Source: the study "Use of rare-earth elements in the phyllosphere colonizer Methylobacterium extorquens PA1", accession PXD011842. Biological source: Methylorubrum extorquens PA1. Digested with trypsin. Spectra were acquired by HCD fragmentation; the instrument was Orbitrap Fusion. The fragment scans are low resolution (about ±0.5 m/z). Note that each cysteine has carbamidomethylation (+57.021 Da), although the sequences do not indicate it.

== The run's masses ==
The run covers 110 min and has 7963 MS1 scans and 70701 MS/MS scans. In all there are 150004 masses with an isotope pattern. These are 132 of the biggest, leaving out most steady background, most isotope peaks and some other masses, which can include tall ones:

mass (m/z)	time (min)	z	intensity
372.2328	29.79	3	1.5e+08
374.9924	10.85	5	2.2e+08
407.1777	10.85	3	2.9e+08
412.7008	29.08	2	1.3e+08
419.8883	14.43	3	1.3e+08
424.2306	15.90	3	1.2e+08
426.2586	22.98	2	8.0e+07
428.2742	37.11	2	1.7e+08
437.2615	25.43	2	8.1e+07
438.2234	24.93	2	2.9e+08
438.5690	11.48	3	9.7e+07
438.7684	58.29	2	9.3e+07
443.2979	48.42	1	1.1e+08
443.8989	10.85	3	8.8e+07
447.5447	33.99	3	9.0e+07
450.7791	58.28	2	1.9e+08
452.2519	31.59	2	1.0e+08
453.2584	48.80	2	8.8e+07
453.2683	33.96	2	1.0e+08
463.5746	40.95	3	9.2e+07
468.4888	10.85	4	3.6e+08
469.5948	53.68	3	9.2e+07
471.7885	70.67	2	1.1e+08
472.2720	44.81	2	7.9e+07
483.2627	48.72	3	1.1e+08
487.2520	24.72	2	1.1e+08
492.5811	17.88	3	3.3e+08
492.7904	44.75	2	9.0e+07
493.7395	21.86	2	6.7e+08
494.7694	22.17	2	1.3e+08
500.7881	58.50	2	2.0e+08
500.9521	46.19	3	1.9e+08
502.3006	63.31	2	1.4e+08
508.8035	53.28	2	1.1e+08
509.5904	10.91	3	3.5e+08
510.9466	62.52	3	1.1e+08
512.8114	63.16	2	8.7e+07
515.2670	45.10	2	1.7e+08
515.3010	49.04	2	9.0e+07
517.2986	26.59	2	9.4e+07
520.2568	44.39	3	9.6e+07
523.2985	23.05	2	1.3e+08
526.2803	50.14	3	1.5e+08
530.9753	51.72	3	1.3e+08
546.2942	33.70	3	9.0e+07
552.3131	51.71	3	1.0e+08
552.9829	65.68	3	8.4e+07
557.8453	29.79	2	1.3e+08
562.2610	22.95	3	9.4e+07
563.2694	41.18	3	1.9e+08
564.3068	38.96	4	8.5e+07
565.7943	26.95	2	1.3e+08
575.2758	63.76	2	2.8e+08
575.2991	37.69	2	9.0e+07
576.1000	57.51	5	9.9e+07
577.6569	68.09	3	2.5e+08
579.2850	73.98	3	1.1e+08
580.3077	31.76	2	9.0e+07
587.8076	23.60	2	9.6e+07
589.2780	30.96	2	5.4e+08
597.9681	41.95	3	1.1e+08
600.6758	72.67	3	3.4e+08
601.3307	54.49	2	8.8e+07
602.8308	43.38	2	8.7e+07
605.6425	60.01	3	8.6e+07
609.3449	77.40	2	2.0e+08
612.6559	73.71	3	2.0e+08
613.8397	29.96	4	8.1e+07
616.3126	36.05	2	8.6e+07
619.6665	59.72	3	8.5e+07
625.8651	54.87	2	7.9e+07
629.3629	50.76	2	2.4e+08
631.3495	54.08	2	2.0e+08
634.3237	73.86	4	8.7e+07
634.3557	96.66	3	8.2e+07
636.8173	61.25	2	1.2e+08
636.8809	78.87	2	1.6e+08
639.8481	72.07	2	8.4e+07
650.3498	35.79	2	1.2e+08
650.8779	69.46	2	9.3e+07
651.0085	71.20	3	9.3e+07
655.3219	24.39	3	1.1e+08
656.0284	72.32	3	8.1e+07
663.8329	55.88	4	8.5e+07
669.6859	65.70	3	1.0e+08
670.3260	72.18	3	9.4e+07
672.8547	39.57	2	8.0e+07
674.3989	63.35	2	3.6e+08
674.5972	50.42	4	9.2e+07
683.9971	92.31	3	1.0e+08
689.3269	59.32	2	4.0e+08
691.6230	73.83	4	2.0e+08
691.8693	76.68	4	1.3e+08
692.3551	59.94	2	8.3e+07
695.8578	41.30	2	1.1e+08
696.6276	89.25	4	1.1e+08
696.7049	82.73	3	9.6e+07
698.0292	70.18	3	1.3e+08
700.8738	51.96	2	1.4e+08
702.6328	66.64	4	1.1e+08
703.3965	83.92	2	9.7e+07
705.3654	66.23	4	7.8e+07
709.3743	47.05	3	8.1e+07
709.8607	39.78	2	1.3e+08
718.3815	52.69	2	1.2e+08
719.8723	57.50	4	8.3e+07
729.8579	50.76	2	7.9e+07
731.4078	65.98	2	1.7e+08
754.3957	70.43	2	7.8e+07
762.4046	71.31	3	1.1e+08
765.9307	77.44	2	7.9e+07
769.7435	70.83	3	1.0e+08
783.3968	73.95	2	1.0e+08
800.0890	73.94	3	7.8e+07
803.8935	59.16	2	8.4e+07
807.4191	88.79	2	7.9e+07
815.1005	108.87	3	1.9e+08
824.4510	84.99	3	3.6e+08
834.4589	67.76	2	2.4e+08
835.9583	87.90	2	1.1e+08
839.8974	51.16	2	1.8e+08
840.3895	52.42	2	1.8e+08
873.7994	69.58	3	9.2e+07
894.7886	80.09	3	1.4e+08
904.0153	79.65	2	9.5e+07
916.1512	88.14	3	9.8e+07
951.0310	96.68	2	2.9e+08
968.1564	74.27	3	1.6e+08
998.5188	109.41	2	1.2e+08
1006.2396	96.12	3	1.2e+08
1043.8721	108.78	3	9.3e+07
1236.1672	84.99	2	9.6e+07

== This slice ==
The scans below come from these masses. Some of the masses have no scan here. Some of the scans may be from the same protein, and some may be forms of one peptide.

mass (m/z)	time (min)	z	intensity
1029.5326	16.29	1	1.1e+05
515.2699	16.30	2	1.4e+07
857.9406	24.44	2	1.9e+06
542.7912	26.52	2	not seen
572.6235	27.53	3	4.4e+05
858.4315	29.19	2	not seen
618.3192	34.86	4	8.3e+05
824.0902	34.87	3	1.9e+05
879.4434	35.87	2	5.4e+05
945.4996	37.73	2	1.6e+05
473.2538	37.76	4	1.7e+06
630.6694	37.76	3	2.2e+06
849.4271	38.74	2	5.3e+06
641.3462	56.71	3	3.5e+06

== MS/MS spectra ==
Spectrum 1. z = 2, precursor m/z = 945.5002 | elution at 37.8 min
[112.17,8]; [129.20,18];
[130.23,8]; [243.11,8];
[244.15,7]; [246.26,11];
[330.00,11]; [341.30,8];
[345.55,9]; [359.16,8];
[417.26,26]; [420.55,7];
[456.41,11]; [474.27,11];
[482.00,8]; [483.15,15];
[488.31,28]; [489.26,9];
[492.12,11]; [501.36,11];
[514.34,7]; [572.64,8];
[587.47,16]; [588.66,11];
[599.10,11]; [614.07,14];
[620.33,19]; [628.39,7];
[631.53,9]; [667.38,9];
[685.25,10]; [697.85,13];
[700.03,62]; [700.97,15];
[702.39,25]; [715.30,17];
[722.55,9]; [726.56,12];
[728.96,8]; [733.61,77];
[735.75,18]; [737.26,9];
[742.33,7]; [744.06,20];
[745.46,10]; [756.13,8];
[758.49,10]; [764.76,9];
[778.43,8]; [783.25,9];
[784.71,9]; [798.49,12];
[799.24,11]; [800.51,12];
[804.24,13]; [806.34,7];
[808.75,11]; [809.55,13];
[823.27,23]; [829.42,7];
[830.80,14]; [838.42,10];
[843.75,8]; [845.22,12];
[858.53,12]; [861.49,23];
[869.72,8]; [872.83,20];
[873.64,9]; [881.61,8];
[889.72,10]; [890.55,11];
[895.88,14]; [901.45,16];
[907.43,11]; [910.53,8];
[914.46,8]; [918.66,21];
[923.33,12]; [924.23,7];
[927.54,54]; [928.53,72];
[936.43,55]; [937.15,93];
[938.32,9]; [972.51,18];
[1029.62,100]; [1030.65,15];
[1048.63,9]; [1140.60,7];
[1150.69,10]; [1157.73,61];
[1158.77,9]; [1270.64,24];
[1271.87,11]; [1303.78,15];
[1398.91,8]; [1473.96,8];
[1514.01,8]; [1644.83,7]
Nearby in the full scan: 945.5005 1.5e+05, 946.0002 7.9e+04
Marked peaks: 129.20 [y1-H2O] | 246.26 [y2] | 359.16 [b4-H2O] | 417.26 [y4] | 474.27 [b5-H2O] | 488.31 [y5] | 489.26 [y5 iso1] | 492.12 [b5] | 587.47 [y6] | 620.33 [b6] | 700.03 [y14²⁺] | 715.30 [b7-H2O] | 733.61 [b7] | 858.53 [y17²⁺] | 861.49 [b8] | 901.45 [y9 or b9-NH3] | 918.66 [b9] | 936.43 [precursor-H2O²⁺] | 972.51 [y10] | 1029.62 [y11] | 1030.65 [y11 iso1] | 1140.60 [y12-NH3] | 1157.73 [y12] | 1158.77 [y12 iso1] | 1270.64 [y13] | 1303.78 [b13] | 1398.91 [y14] | 1473.96 [b15] | 1514.01 [y15] | 1644.83 [b17]
Sequences that fit: {"SSTTDKIKGAANEVAGNVK": 0.99}

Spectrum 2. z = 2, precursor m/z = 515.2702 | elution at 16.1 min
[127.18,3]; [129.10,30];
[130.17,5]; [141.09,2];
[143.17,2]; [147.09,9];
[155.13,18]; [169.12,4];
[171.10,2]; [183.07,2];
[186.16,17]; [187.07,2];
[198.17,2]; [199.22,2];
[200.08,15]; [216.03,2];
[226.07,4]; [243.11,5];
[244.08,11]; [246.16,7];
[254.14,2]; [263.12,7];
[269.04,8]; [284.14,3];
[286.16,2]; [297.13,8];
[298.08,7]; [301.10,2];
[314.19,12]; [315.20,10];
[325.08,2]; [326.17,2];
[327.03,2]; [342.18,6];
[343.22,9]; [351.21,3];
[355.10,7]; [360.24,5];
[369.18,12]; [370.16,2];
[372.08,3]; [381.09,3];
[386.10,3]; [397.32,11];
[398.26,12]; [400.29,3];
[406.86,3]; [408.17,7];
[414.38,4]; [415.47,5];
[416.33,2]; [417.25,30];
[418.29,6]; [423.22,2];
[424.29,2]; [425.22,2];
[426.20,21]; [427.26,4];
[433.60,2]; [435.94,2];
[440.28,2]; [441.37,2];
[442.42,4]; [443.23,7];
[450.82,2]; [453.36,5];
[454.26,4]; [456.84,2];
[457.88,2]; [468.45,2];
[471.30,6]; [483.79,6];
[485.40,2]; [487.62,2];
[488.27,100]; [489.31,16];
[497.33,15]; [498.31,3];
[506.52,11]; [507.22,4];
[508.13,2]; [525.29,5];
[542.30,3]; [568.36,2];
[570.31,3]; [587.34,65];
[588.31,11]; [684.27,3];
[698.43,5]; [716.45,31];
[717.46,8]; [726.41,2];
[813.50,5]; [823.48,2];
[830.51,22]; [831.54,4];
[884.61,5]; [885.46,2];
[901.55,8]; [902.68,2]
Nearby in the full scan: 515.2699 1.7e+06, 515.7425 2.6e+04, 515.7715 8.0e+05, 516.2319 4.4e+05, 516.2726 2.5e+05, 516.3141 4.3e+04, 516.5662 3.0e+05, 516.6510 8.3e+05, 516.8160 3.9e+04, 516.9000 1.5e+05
Compared with scan 1, this peptide measures about 860.46 Da lighter. The peaks in common include that scan's y2, y4, y5 and y6. Moved by the same mass: that scan's b13 to 443.23 (b5 here).
Marked peaks: 129.10 [b2] | 147.09 [y1] | 200.08 [b3] | 246.16 [y2] | 297.13 [b4-NH3] | 314.19 [b4] | 343.22 [y3-NH3] | 360.24 [y3] | 417.25 [y4] | 418.29 [y4 iso1] | 426.20 [b5-NH3] | 427.26 [b5-NH3 iso1] | 443.23 [b5] | 471.30 [y5-NH3] | 488.27 [y5] | 489.31 [y5 iso1] | 506.52 [precursor-H2O²⁺] | 525.29 [b6-NH3] | 542.30 [b6] | 570.31 [y6-NH3] | 587.34 [y6] | 588.31 [y6 iso1] | 698.43 [y7-H2O] | 716.45 [y7] | 717.46 [y7 iso1] | 830.51 [y8] | 831.54 [y8 iso1] | 901.55 [y9] | 902.68 [y9 iso1]
Sequences that fit: {"GAANEVAGNVK": 0.99}

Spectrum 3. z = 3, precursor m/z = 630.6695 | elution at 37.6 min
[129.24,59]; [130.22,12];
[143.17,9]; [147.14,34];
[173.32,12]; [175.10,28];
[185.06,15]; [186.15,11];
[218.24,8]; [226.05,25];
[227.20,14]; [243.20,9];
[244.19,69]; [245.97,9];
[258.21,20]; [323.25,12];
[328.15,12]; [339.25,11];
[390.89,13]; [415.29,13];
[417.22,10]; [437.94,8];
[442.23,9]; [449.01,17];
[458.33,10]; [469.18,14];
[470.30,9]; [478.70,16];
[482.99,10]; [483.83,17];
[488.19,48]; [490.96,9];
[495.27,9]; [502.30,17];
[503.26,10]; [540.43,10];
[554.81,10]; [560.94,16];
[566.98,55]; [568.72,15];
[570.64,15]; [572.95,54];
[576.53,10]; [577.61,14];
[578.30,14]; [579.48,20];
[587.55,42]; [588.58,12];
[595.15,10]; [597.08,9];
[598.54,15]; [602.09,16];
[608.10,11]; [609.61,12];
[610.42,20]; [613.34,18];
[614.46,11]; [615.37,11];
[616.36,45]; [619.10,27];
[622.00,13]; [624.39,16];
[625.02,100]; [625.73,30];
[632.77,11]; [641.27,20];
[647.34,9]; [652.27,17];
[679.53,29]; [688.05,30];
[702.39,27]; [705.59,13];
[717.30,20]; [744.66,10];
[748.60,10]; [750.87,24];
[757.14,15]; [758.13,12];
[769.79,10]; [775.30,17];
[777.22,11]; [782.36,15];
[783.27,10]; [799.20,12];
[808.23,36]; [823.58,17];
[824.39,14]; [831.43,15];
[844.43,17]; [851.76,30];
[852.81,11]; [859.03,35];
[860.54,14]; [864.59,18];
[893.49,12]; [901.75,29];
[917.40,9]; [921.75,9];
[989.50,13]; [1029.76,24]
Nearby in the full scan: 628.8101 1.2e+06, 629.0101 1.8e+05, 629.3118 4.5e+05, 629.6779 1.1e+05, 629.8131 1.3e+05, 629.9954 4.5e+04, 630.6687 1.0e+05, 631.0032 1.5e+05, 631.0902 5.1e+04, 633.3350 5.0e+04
Same neutral mass as scan 1, at another charge and at about the same time. The peaks in common include scan 1's y4, y5, y6 and y11.
Marked peaks: 129.24 [y1-H2O] | 147.14 [y1 or a2] | 175.10 [b2] | 258.21 [b3-H2O] | 417.22 [y4] | 488.19 [y5] | 572.95 [y17³⁺] | 587.55 [y6] | 588.58 [y6 iso1] | 625.02 [precursor-H2O³⁺] | 808.23 [y16²⁺] | 989.50 [b10] | 1029.76 [y11]
Sequences that fit: {"SSTTDKIKGAANEVAGNVK": 0.99}

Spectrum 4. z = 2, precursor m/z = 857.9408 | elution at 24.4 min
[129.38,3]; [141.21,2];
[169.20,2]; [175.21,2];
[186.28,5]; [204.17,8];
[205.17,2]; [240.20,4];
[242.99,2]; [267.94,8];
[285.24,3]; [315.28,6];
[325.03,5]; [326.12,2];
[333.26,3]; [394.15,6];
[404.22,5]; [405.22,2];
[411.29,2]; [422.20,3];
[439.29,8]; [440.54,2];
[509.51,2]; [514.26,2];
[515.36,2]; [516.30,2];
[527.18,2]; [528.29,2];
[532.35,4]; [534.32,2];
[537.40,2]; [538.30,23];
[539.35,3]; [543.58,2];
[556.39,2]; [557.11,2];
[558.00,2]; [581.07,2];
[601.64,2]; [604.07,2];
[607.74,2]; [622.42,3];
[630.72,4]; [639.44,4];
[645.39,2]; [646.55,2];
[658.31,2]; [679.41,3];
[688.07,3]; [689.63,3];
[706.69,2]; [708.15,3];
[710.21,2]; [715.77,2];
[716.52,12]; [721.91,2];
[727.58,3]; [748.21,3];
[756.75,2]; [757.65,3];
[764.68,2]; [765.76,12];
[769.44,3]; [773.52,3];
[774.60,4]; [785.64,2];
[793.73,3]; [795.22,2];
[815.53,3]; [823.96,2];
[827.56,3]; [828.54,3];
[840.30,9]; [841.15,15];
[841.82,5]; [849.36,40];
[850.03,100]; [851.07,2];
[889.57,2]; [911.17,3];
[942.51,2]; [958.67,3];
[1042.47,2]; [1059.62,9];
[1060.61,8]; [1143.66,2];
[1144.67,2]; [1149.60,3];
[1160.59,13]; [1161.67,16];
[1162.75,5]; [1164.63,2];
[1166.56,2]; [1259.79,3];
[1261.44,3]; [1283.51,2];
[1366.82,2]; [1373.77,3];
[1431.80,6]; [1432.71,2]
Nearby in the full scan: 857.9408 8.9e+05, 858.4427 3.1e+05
Marked peaks: 169.20 [b2-NH3] | 204.17 [y2] | 285.24 [b3] | 315.28 [y3-H2O] | 333.26 [y3] | 404.22 [y4] | 405.22 [y4 iso1] | 439.29 [b5-NH3] | 514.26 [y5-H2O] | 515.36 [y5-NH3] | 532.35 [y5] | 538.30 [b6-NH3] | 539.35 [b6-NH3 iso1] | 639.44 [b7-NH3] | 645.39 [y6] | 765.76 [y15²⁺] | 773.52 [y7] | 827.56 [b9] | 849.36 [precursor-H2O²⁺] | 942.51 [b10] | 1059.62 [y10] | 1060.61 [y10 iso1] | 1143.66 [y11-NH3] | 1144.67 [y11-NH3 iso1] | 1160.59 [y11] | 1166.56 [b12-NH3] | 1259.79 [y12] | 1373.77 [y13]
Sequences that fit: {"QGVGNVTGNDKLQAEGK": 0.99}

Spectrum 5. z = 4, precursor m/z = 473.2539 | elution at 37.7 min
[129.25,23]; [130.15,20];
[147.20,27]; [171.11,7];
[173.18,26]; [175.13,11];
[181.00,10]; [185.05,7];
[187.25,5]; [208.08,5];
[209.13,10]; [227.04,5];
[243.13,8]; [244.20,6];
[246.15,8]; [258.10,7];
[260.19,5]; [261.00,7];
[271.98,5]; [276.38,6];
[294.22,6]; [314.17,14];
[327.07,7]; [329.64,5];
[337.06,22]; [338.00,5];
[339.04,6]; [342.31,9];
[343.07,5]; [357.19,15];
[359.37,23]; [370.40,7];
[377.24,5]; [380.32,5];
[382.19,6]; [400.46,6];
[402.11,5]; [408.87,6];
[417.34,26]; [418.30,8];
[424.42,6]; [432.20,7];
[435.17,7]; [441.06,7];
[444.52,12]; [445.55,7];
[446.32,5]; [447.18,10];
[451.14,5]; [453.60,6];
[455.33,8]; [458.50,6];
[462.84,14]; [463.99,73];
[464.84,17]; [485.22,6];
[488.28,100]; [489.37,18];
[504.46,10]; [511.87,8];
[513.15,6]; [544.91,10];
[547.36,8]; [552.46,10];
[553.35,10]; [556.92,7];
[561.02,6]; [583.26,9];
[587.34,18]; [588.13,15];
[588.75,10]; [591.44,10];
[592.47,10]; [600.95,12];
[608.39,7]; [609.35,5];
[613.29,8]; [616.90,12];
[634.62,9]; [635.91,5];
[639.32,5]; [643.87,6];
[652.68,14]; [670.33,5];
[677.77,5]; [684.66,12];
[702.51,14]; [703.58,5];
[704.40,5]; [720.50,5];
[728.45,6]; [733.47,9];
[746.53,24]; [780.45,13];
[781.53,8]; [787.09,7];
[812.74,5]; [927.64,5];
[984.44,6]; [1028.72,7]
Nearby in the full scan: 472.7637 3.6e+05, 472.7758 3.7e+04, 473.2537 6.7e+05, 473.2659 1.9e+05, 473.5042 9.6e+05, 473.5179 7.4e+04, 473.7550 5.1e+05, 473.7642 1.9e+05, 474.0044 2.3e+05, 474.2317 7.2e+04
Same neutral mass as scan 3, in a different charge state and at about the same time. The peaks in common include scan 3's b2, y4, y5 and y6.
Marked peaks: 147.20 [y1] | 175.13 [b2] | 209.13 [y4²⁺] | 246.15 [y2] | 342.31 [y3-H2O] | 377.24 [b4] | 417.34 [y4] | 418.30 [y4 iso1] | 488.28 [y5] | 489.37 [y5 iso1] | 587.34 [y6] | 635.91 [y13²⁺] | 652.68 [b13²⁺] | 733.47 [b7]
Sequences that fit: {"SSTTDKIKGAANEVAGNVK": 0.99}

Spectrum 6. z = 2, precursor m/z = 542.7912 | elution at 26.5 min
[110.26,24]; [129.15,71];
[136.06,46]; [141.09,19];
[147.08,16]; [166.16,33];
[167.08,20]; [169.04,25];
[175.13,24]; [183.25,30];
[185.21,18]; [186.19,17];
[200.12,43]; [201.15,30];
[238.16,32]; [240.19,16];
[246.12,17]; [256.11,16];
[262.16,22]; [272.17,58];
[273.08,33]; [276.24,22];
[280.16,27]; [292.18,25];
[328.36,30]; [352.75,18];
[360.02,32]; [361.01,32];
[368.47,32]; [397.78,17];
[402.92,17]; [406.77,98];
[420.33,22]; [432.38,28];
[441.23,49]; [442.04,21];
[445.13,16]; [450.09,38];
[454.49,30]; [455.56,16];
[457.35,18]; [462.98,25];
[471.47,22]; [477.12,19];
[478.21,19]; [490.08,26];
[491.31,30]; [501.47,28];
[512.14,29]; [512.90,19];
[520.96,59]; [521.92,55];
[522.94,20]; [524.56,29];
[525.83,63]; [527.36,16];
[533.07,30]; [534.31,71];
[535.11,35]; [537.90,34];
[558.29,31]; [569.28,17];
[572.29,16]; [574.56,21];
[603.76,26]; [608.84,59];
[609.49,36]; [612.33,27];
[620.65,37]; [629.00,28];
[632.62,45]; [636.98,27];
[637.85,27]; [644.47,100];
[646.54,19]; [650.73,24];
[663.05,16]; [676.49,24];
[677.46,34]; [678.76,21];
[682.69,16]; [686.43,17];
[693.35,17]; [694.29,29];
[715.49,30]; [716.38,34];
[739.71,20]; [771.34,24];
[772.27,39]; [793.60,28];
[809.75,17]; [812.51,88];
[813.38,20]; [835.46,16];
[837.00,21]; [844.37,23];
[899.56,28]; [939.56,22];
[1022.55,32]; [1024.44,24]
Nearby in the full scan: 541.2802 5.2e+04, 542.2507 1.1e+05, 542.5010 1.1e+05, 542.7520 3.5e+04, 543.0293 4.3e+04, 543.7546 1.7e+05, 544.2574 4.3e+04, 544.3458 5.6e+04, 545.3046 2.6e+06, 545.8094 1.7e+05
Marked peaks: 169.04 [b2-NH3] | 175.13 [y1] | 256.11 [b3-NH3 or y2-H2O] | 406.77 [y8²⁺] | 441.23 [b5] | 569.28 [b7] | 644.47 [y6] | 715.49 [y7] | 812.51 [y8] | 813.38 [y8 iso1] | 899.56 [y9]
Sequences that fit: {"ANSPAGAEIVR": 0.70, "another sequence or form": 0.30}

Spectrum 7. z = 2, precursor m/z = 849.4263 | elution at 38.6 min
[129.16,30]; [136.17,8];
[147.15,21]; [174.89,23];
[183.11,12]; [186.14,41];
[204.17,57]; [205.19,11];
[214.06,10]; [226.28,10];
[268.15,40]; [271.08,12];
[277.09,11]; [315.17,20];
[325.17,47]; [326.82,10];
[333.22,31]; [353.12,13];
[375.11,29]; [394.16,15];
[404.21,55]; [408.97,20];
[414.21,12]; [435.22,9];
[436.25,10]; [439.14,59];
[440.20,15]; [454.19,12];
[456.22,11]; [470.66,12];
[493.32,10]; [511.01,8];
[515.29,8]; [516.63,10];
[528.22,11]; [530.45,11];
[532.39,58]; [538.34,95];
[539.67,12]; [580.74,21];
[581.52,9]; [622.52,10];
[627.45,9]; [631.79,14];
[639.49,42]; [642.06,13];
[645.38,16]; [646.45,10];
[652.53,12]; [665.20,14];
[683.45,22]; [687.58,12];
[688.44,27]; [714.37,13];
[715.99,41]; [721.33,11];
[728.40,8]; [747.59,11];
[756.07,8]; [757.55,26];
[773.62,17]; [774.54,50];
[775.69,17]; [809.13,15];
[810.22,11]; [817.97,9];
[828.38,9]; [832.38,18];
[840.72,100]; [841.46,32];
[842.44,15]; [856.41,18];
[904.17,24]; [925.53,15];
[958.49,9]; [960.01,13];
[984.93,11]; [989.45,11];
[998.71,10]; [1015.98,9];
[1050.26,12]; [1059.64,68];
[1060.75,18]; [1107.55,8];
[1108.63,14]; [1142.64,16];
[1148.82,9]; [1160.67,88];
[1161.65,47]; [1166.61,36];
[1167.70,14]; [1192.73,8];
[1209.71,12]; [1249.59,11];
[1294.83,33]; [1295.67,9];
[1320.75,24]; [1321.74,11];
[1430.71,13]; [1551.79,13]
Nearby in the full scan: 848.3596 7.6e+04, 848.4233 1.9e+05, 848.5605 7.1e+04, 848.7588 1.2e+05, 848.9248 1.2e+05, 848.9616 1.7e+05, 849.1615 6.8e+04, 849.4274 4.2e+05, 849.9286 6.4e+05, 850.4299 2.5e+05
Against scan 4, the neutral mass is about 17.03 Da lighter. Recurring here: that scan's y2, y3, y4, y5, y6, y7, y10 and y11. Moved by the same mass: that scan's b3 to 268.15, b10 to 925.53.
Marked peaks: 129.16 [y1-H2O] | 147.15 [y1] | 186.14 [y2-H2O] | 204.17 [y2] | 268.15 [b3] | 315.17 [y3-H2O] | 325.17 [b4] | 333.22 [y3] | 404.21 [y4] | 439.14 [b5] | 440.20 [b5 iso1] | 515.29 [y5-NH3] | 530.45 [y10²⁺] | 532.39 [y5] | 538.34 [b6] | 639.49 [b7] | 645.38 [y6] | 687.58 [y13²⁺] | 715.99 [y14²⁺] | 773.62 [y7] | 840.72 [precursor-H2O²⁺] | 925.53 [b10] | 1059.64 [y10] | 1060.75 [y10 iso1] | 1142.64 [y11-H2O] | 1160.67 [y11] | 1161.65 [y11 iso1] | 1166.61 [b12] | 1167.70 [b12 iso1] | 1430.71 [y14] | 1551.79 [b16]
Sequences that fit: {"[-17.0265]-QGVGNVTGNDKLQAEGK": 0.99}

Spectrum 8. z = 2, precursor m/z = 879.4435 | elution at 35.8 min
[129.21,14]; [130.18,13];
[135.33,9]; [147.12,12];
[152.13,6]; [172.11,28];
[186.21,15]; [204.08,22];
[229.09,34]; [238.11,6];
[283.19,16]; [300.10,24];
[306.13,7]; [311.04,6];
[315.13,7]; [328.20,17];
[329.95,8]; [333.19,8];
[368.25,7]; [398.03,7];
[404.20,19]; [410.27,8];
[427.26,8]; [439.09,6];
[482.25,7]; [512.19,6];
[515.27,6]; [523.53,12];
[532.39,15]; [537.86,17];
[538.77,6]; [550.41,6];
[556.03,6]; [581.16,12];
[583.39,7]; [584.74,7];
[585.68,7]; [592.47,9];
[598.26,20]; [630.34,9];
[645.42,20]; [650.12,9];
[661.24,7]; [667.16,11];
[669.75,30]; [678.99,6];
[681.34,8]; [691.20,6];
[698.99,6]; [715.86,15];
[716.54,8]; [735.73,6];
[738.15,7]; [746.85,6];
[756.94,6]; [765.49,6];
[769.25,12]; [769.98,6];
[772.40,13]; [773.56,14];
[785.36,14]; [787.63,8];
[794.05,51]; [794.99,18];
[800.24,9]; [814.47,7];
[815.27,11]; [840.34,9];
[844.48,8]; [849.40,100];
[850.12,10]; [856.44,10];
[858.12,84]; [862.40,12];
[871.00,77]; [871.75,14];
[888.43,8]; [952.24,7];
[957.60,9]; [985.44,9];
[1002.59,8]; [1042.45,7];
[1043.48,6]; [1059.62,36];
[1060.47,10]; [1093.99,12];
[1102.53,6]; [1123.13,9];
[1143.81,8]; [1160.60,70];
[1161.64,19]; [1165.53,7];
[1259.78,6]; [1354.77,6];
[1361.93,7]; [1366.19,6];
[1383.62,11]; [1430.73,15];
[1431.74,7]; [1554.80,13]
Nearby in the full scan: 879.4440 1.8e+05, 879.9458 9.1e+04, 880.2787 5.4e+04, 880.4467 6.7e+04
Compared with scan 4, the neutral mass is about 43.01 Da heavier. Recurring here: that scan's y4, y5, y6, y7, y10, y11, y12 and y15²⁺. Shifted by that mass: that scan's b3 to 328.20, b10 to 985.44.
Marked peaks: 129.21 [y1-H2O] | 147.12 [y1] | 172.11 [b1] | 186.21 [y2-H2O] | 204.08 [y2] | 229.09 [b2] | 300.10 [a3] | 311.04 [b3-NH3] | 315.13 [y3-H2O] | 328.20 [b3] | 333.19 [y3] | 368.25 [b4-NH3] | 404.20 [y4] | 482.25 [b5-NH3] | 515.27 [y5-NH3] | 532.39 [y5] | 581.16 [b6-NH3 or y11²⁺] | 598.26 [b6] | 630.34 [y12²⁺] | 645.42 [y6] | 681.34 [b7-H2O] | 715.86 [y14²⁺] | 765.49 [y15²⁺] | 773.56 [y7] | 794.05 [y16²⁺] | 888.43 [y8] | 985.44 [b10] | 1002.59 [y9] | 1042.45 [y10-NH3] | 1059.62 [y10] | 1060.47 [y10 iso1] | 1160.60 [y11] | 1161.64 [y11 iso1] | 1259.78 [y12] | 1354.77 [b13] | 1430.73 [y14] | 1431.74 [y14 iso1] | 1554.80 [b15]
Sequences that fit: {"[+43.0058]-QGVGNVTGNDKLQAEGK": 0.90}

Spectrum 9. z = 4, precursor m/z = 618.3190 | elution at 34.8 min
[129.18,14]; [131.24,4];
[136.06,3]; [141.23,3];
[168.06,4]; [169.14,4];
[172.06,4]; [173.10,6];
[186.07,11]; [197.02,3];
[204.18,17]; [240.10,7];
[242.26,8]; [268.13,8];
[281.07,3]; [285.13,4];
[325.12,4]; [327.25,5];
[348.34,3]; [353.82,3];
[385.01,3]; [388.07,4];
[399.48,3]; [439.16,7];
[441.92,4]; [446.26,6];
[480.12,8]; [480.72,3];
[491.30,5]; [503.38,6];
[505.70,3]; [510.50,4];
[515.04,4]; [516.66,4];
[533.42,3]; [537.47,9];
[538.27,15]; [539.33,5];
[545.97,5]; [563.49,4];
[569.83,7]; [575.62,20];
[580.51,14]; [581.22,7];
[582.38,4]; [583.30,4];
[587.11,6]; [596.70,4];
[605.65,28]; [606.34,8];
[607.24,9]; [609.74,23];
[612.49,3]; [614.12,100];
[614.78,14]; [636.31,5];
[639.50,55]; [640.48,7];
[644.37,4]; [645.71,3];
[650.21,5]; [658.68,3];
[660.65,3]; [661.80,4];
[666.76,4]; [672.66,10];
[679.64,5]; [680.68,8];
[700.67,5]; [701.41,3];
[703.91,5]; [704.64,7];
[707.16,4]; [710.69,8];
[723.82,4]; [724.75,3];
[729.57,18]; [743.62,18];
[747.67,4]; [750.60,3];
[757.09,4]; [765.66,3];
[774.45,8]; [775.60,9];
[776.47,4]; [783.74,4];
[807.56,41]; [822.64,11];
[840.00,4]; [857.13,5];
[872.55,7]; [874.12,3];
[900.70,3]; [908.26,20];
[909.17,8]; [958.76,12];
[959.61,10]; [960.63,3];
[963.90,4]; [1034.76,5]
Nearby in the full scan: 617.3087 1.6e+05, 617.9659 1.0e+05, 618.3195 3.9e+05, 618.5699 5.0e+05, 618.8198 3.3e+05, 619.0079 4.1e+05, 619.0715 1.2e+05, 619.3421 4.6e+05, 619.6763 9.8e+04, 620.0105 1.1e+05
Marked peaks: 129.18 [y1-H2O] | 186.07 [b2] | 204.18 [y2] | 268.13 [b3-NH3] | 285.13 [b3] | 446.26 [y4] | 538.27 [b6-NH3] | 539.33 [b6-NH3 iso1] | 580.51 [y11²⁺] | 605.65 [y17³⁺] | 614.12 [precursor-H2O⁴⁺] | 639.50 [y18³⁺] | 644.37 [y12²⁺] | 672.66 [y19³⁺] | 729.57 [y21³⁺] | 774.45 [y7] | 775.60 [b23³⁺ or y23-H2O³⁺] | 822.64 [y15²⁺] | 908.26 [y17²⁺] | 958.76 [y18²⁺] | 959.61 [y9] | 960.63 [y9 iso1]
Sequences that fit: {"QGVGNVTGNDKLQAEGKAQELEGK": 0.99}

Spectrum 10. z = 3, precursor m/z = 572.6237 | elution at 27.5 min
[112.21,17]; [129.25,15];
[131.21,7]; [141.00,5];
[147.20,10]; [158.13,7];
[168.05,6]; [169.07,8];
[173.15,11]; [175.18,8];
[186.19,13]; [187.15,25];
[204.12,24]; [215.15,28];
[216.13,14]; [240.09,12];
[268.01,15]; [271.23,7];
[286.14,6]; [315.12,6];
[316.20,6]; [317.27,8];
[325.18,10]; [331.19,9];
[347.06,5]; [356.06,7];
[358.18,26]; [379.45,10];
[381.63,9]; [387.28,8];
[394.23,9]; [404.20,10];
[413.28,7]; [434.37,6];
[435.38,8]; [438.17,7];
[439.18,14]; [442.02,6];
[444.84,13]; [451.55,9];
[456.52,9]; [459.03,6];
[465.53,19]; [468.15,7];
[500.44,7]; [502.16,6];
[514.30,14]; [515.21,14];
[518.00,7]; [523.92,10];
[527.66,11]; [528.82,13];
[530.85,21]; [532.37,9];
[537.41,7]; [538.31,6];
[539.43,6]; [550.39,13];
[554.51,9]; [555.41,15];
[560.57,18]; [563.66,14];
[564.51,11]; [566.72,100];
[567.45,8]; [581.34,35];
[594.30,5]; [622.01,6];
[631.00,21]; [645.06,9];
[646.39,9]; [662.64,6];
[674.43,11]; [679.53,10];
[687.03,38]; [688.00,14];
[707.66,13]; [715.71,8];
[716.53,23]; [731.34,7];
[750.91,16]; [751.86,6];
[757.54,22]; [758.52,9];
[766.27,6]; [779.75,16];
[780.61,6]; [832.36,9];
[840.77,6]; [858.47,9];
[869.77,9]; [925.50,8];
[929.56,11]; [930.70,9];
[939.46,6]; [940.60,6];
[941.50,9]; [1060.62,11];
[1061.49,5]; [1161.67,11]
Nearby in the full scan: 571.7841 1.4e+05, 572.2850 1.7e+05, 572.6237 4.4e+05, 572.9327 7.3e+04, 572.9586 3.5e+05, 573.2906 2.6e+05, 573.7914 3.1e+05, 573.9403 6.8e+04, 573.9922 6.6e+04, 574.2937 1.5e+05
Against scan 4, this peptide measures about 0.98 Da heavier. Shared peaks include that scan's y2, y4 and y5.
Marked peaks: 147.20 [y1] | 158.13 [a2] | 168.05 [b2-H2O] | 169.07 [b2-NH3] | 186.19 [b2 or y2-H2O] | 187.15 [y2-NH3] | 204.12 [y2] | 315.12 [y3-H2O] | 325.18 [b4-NH3] | 404.20 [y4] | 438.17 [b5-H2O] | 439.18 [b5-NH3] | 444.84 [y8²⁺] | 502.16 [y9²⁺] | 514.30 [y5-H2O] | 515.21 [y5-NH3] | 530.85 [y10²⁺] | 532.37 [y5] | 537.41 [b6-H2O] | 555.41 [b6] | 566.72 [precursor-H2O³⁺] | 581.34 [y11²⁺] | 631.00 [y12²⁺] | 716.53 [y14²⁺] | 1060.62 [y10] | 1061.49 [y10 iso1] | 1161.67 [y11]
Sequences that fit: {"QGVGNVTGN[+0.9840]DKLQAEGK": 0.95}

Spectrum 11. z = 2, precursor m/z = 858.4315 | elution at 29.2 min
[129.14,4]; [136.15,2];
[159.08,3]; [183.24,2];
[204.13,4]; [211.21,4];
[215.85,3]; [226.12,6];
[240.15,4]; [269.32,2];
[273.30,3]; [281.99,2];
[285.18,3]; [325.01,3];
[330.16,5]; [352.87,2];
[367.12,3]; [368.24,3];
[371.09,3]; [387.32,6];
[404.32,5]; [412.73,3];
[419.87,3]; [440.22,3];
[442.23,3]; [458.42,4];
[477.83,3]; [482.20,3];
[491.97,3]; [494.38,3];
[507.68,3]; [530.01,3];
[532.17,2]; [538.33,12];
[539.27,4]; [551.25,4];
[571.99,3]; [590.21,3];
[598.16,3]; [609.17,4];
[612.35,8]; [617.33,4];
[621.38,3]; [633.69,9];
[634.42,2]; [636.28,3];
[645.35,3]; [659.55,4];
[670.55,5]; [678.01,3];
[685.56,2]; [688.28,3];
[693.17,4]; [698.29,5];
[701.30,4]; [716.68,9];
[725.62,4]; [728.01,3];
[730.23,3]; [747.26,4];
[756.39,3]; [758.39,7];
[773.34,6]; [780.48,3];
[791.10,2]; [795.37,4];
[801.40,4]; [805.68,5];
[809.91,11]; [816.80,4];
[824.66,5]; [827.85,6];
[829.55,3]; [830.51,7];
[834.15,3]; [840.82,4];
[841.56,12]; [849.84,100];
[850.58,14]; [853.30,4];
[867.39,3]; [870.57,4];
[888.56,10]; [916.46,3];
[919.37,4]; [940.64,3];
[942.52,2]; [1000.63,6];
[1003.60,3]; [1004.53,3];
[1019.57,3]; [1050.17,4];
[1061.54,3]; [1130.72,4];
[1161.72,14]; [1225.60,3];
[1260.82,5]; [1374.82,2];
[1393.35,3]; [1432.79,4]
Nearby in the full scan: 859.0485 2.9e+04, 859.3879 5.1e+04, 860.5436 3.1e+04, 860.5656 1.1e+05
Same neutral mass as scan 10, at another charge, but 2 min later. The peaks in common include scan 10's y2, y4, y11 and y14²⁺.
Marked peaks: 204.13 [y2] | 285.18 [b3] | 387.32 [y4-NH3] | 404.32 [y4] | 538.33 [b6-NH3] | 539.27 [b6-NH3 iso1] | 645.35 [y6] | 716.68 [y14²⁺] | 849.84 [precursor-H2O²⁺] | 870.57 [y8-H2O] | 888.56 [y8] | 1003.60 [y9] | 1004.53 [y9 iso1] | 1161.72 [y11] | 1260.82 [y12] | 1374.82 [y13]
Sequences that fit: {"QGVGNVTGN[+0.9840]DKLQAEGK": 0.95}

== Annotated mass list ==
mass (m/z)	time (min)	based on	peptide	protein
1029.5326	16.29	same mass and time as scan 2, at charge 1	GAANEVAGNVK	CsbD family protein (A0A1S1P5K7)
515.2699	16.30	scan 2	GAANEVAGNVK	CsbD family protein (A0A1S1P5K7)
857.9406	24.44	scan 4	QGVGNVTGNDKLQAEGK	CsbD family protein (A0A1S1P5K7)
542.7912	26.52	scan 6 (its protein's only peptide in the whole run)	ANSPAGAEIVR (uncertain)	Antitoxin-like ribbon-helix-helix domain-containing protein (A0AAX3WAG5), if the peptide is right (rests on one peptide)
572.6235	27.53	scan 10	QGVGNVTGN[+0.9840]DKLQAEGK	CsbD family protein (A0A1S1P5K7)
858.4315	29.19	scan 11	QGVGNVTGN[+0.9840]DKLQAEGK	CsbD family protein (A0A1S1P5K7)
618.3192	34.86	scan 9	QGVGNVTGNDKLQAEGKAQELEGK	CsbD family protein (A0A1S1P5K7)
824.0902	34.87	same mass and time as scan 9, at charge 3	QGVGNVTGNDKLQAEGKAQELEGK	CsbD family protein (A0A1S1P5K7)
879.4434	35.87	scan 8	[+43.0058]-QGVGNVTGNDKLQAEGK	CsbD family protein (A0A1S1P5K7)
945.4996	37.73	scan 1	SSTTDKIKGAANEVAGNVK	CsbD family protein (A0A1S1P5K7)
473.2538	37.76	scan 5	SSTTDKIKGAANEVAGNVK	CsbD family protein (A0A1S1P5K7)
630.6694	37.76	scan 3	SSTTDKIKGAANEVAGNVK	CsbD family protein (A0A1S1P5K7)
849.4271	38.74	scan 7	[-17.0265]-QGVGNVTGNDKLQAEGK	CsbD family protein (A0A1S1P5K7)
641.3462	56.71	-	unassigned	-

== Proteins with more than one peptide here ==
- Scans 1, 2, 3, 4, 5, 7, 8, 9, 10 and 11: 4 peptides of CsbD family protein (BK022_12065, A0A1S1P5K7, Methylorubrum extorquens). These scans cover residues 2-44 of its 67 residues.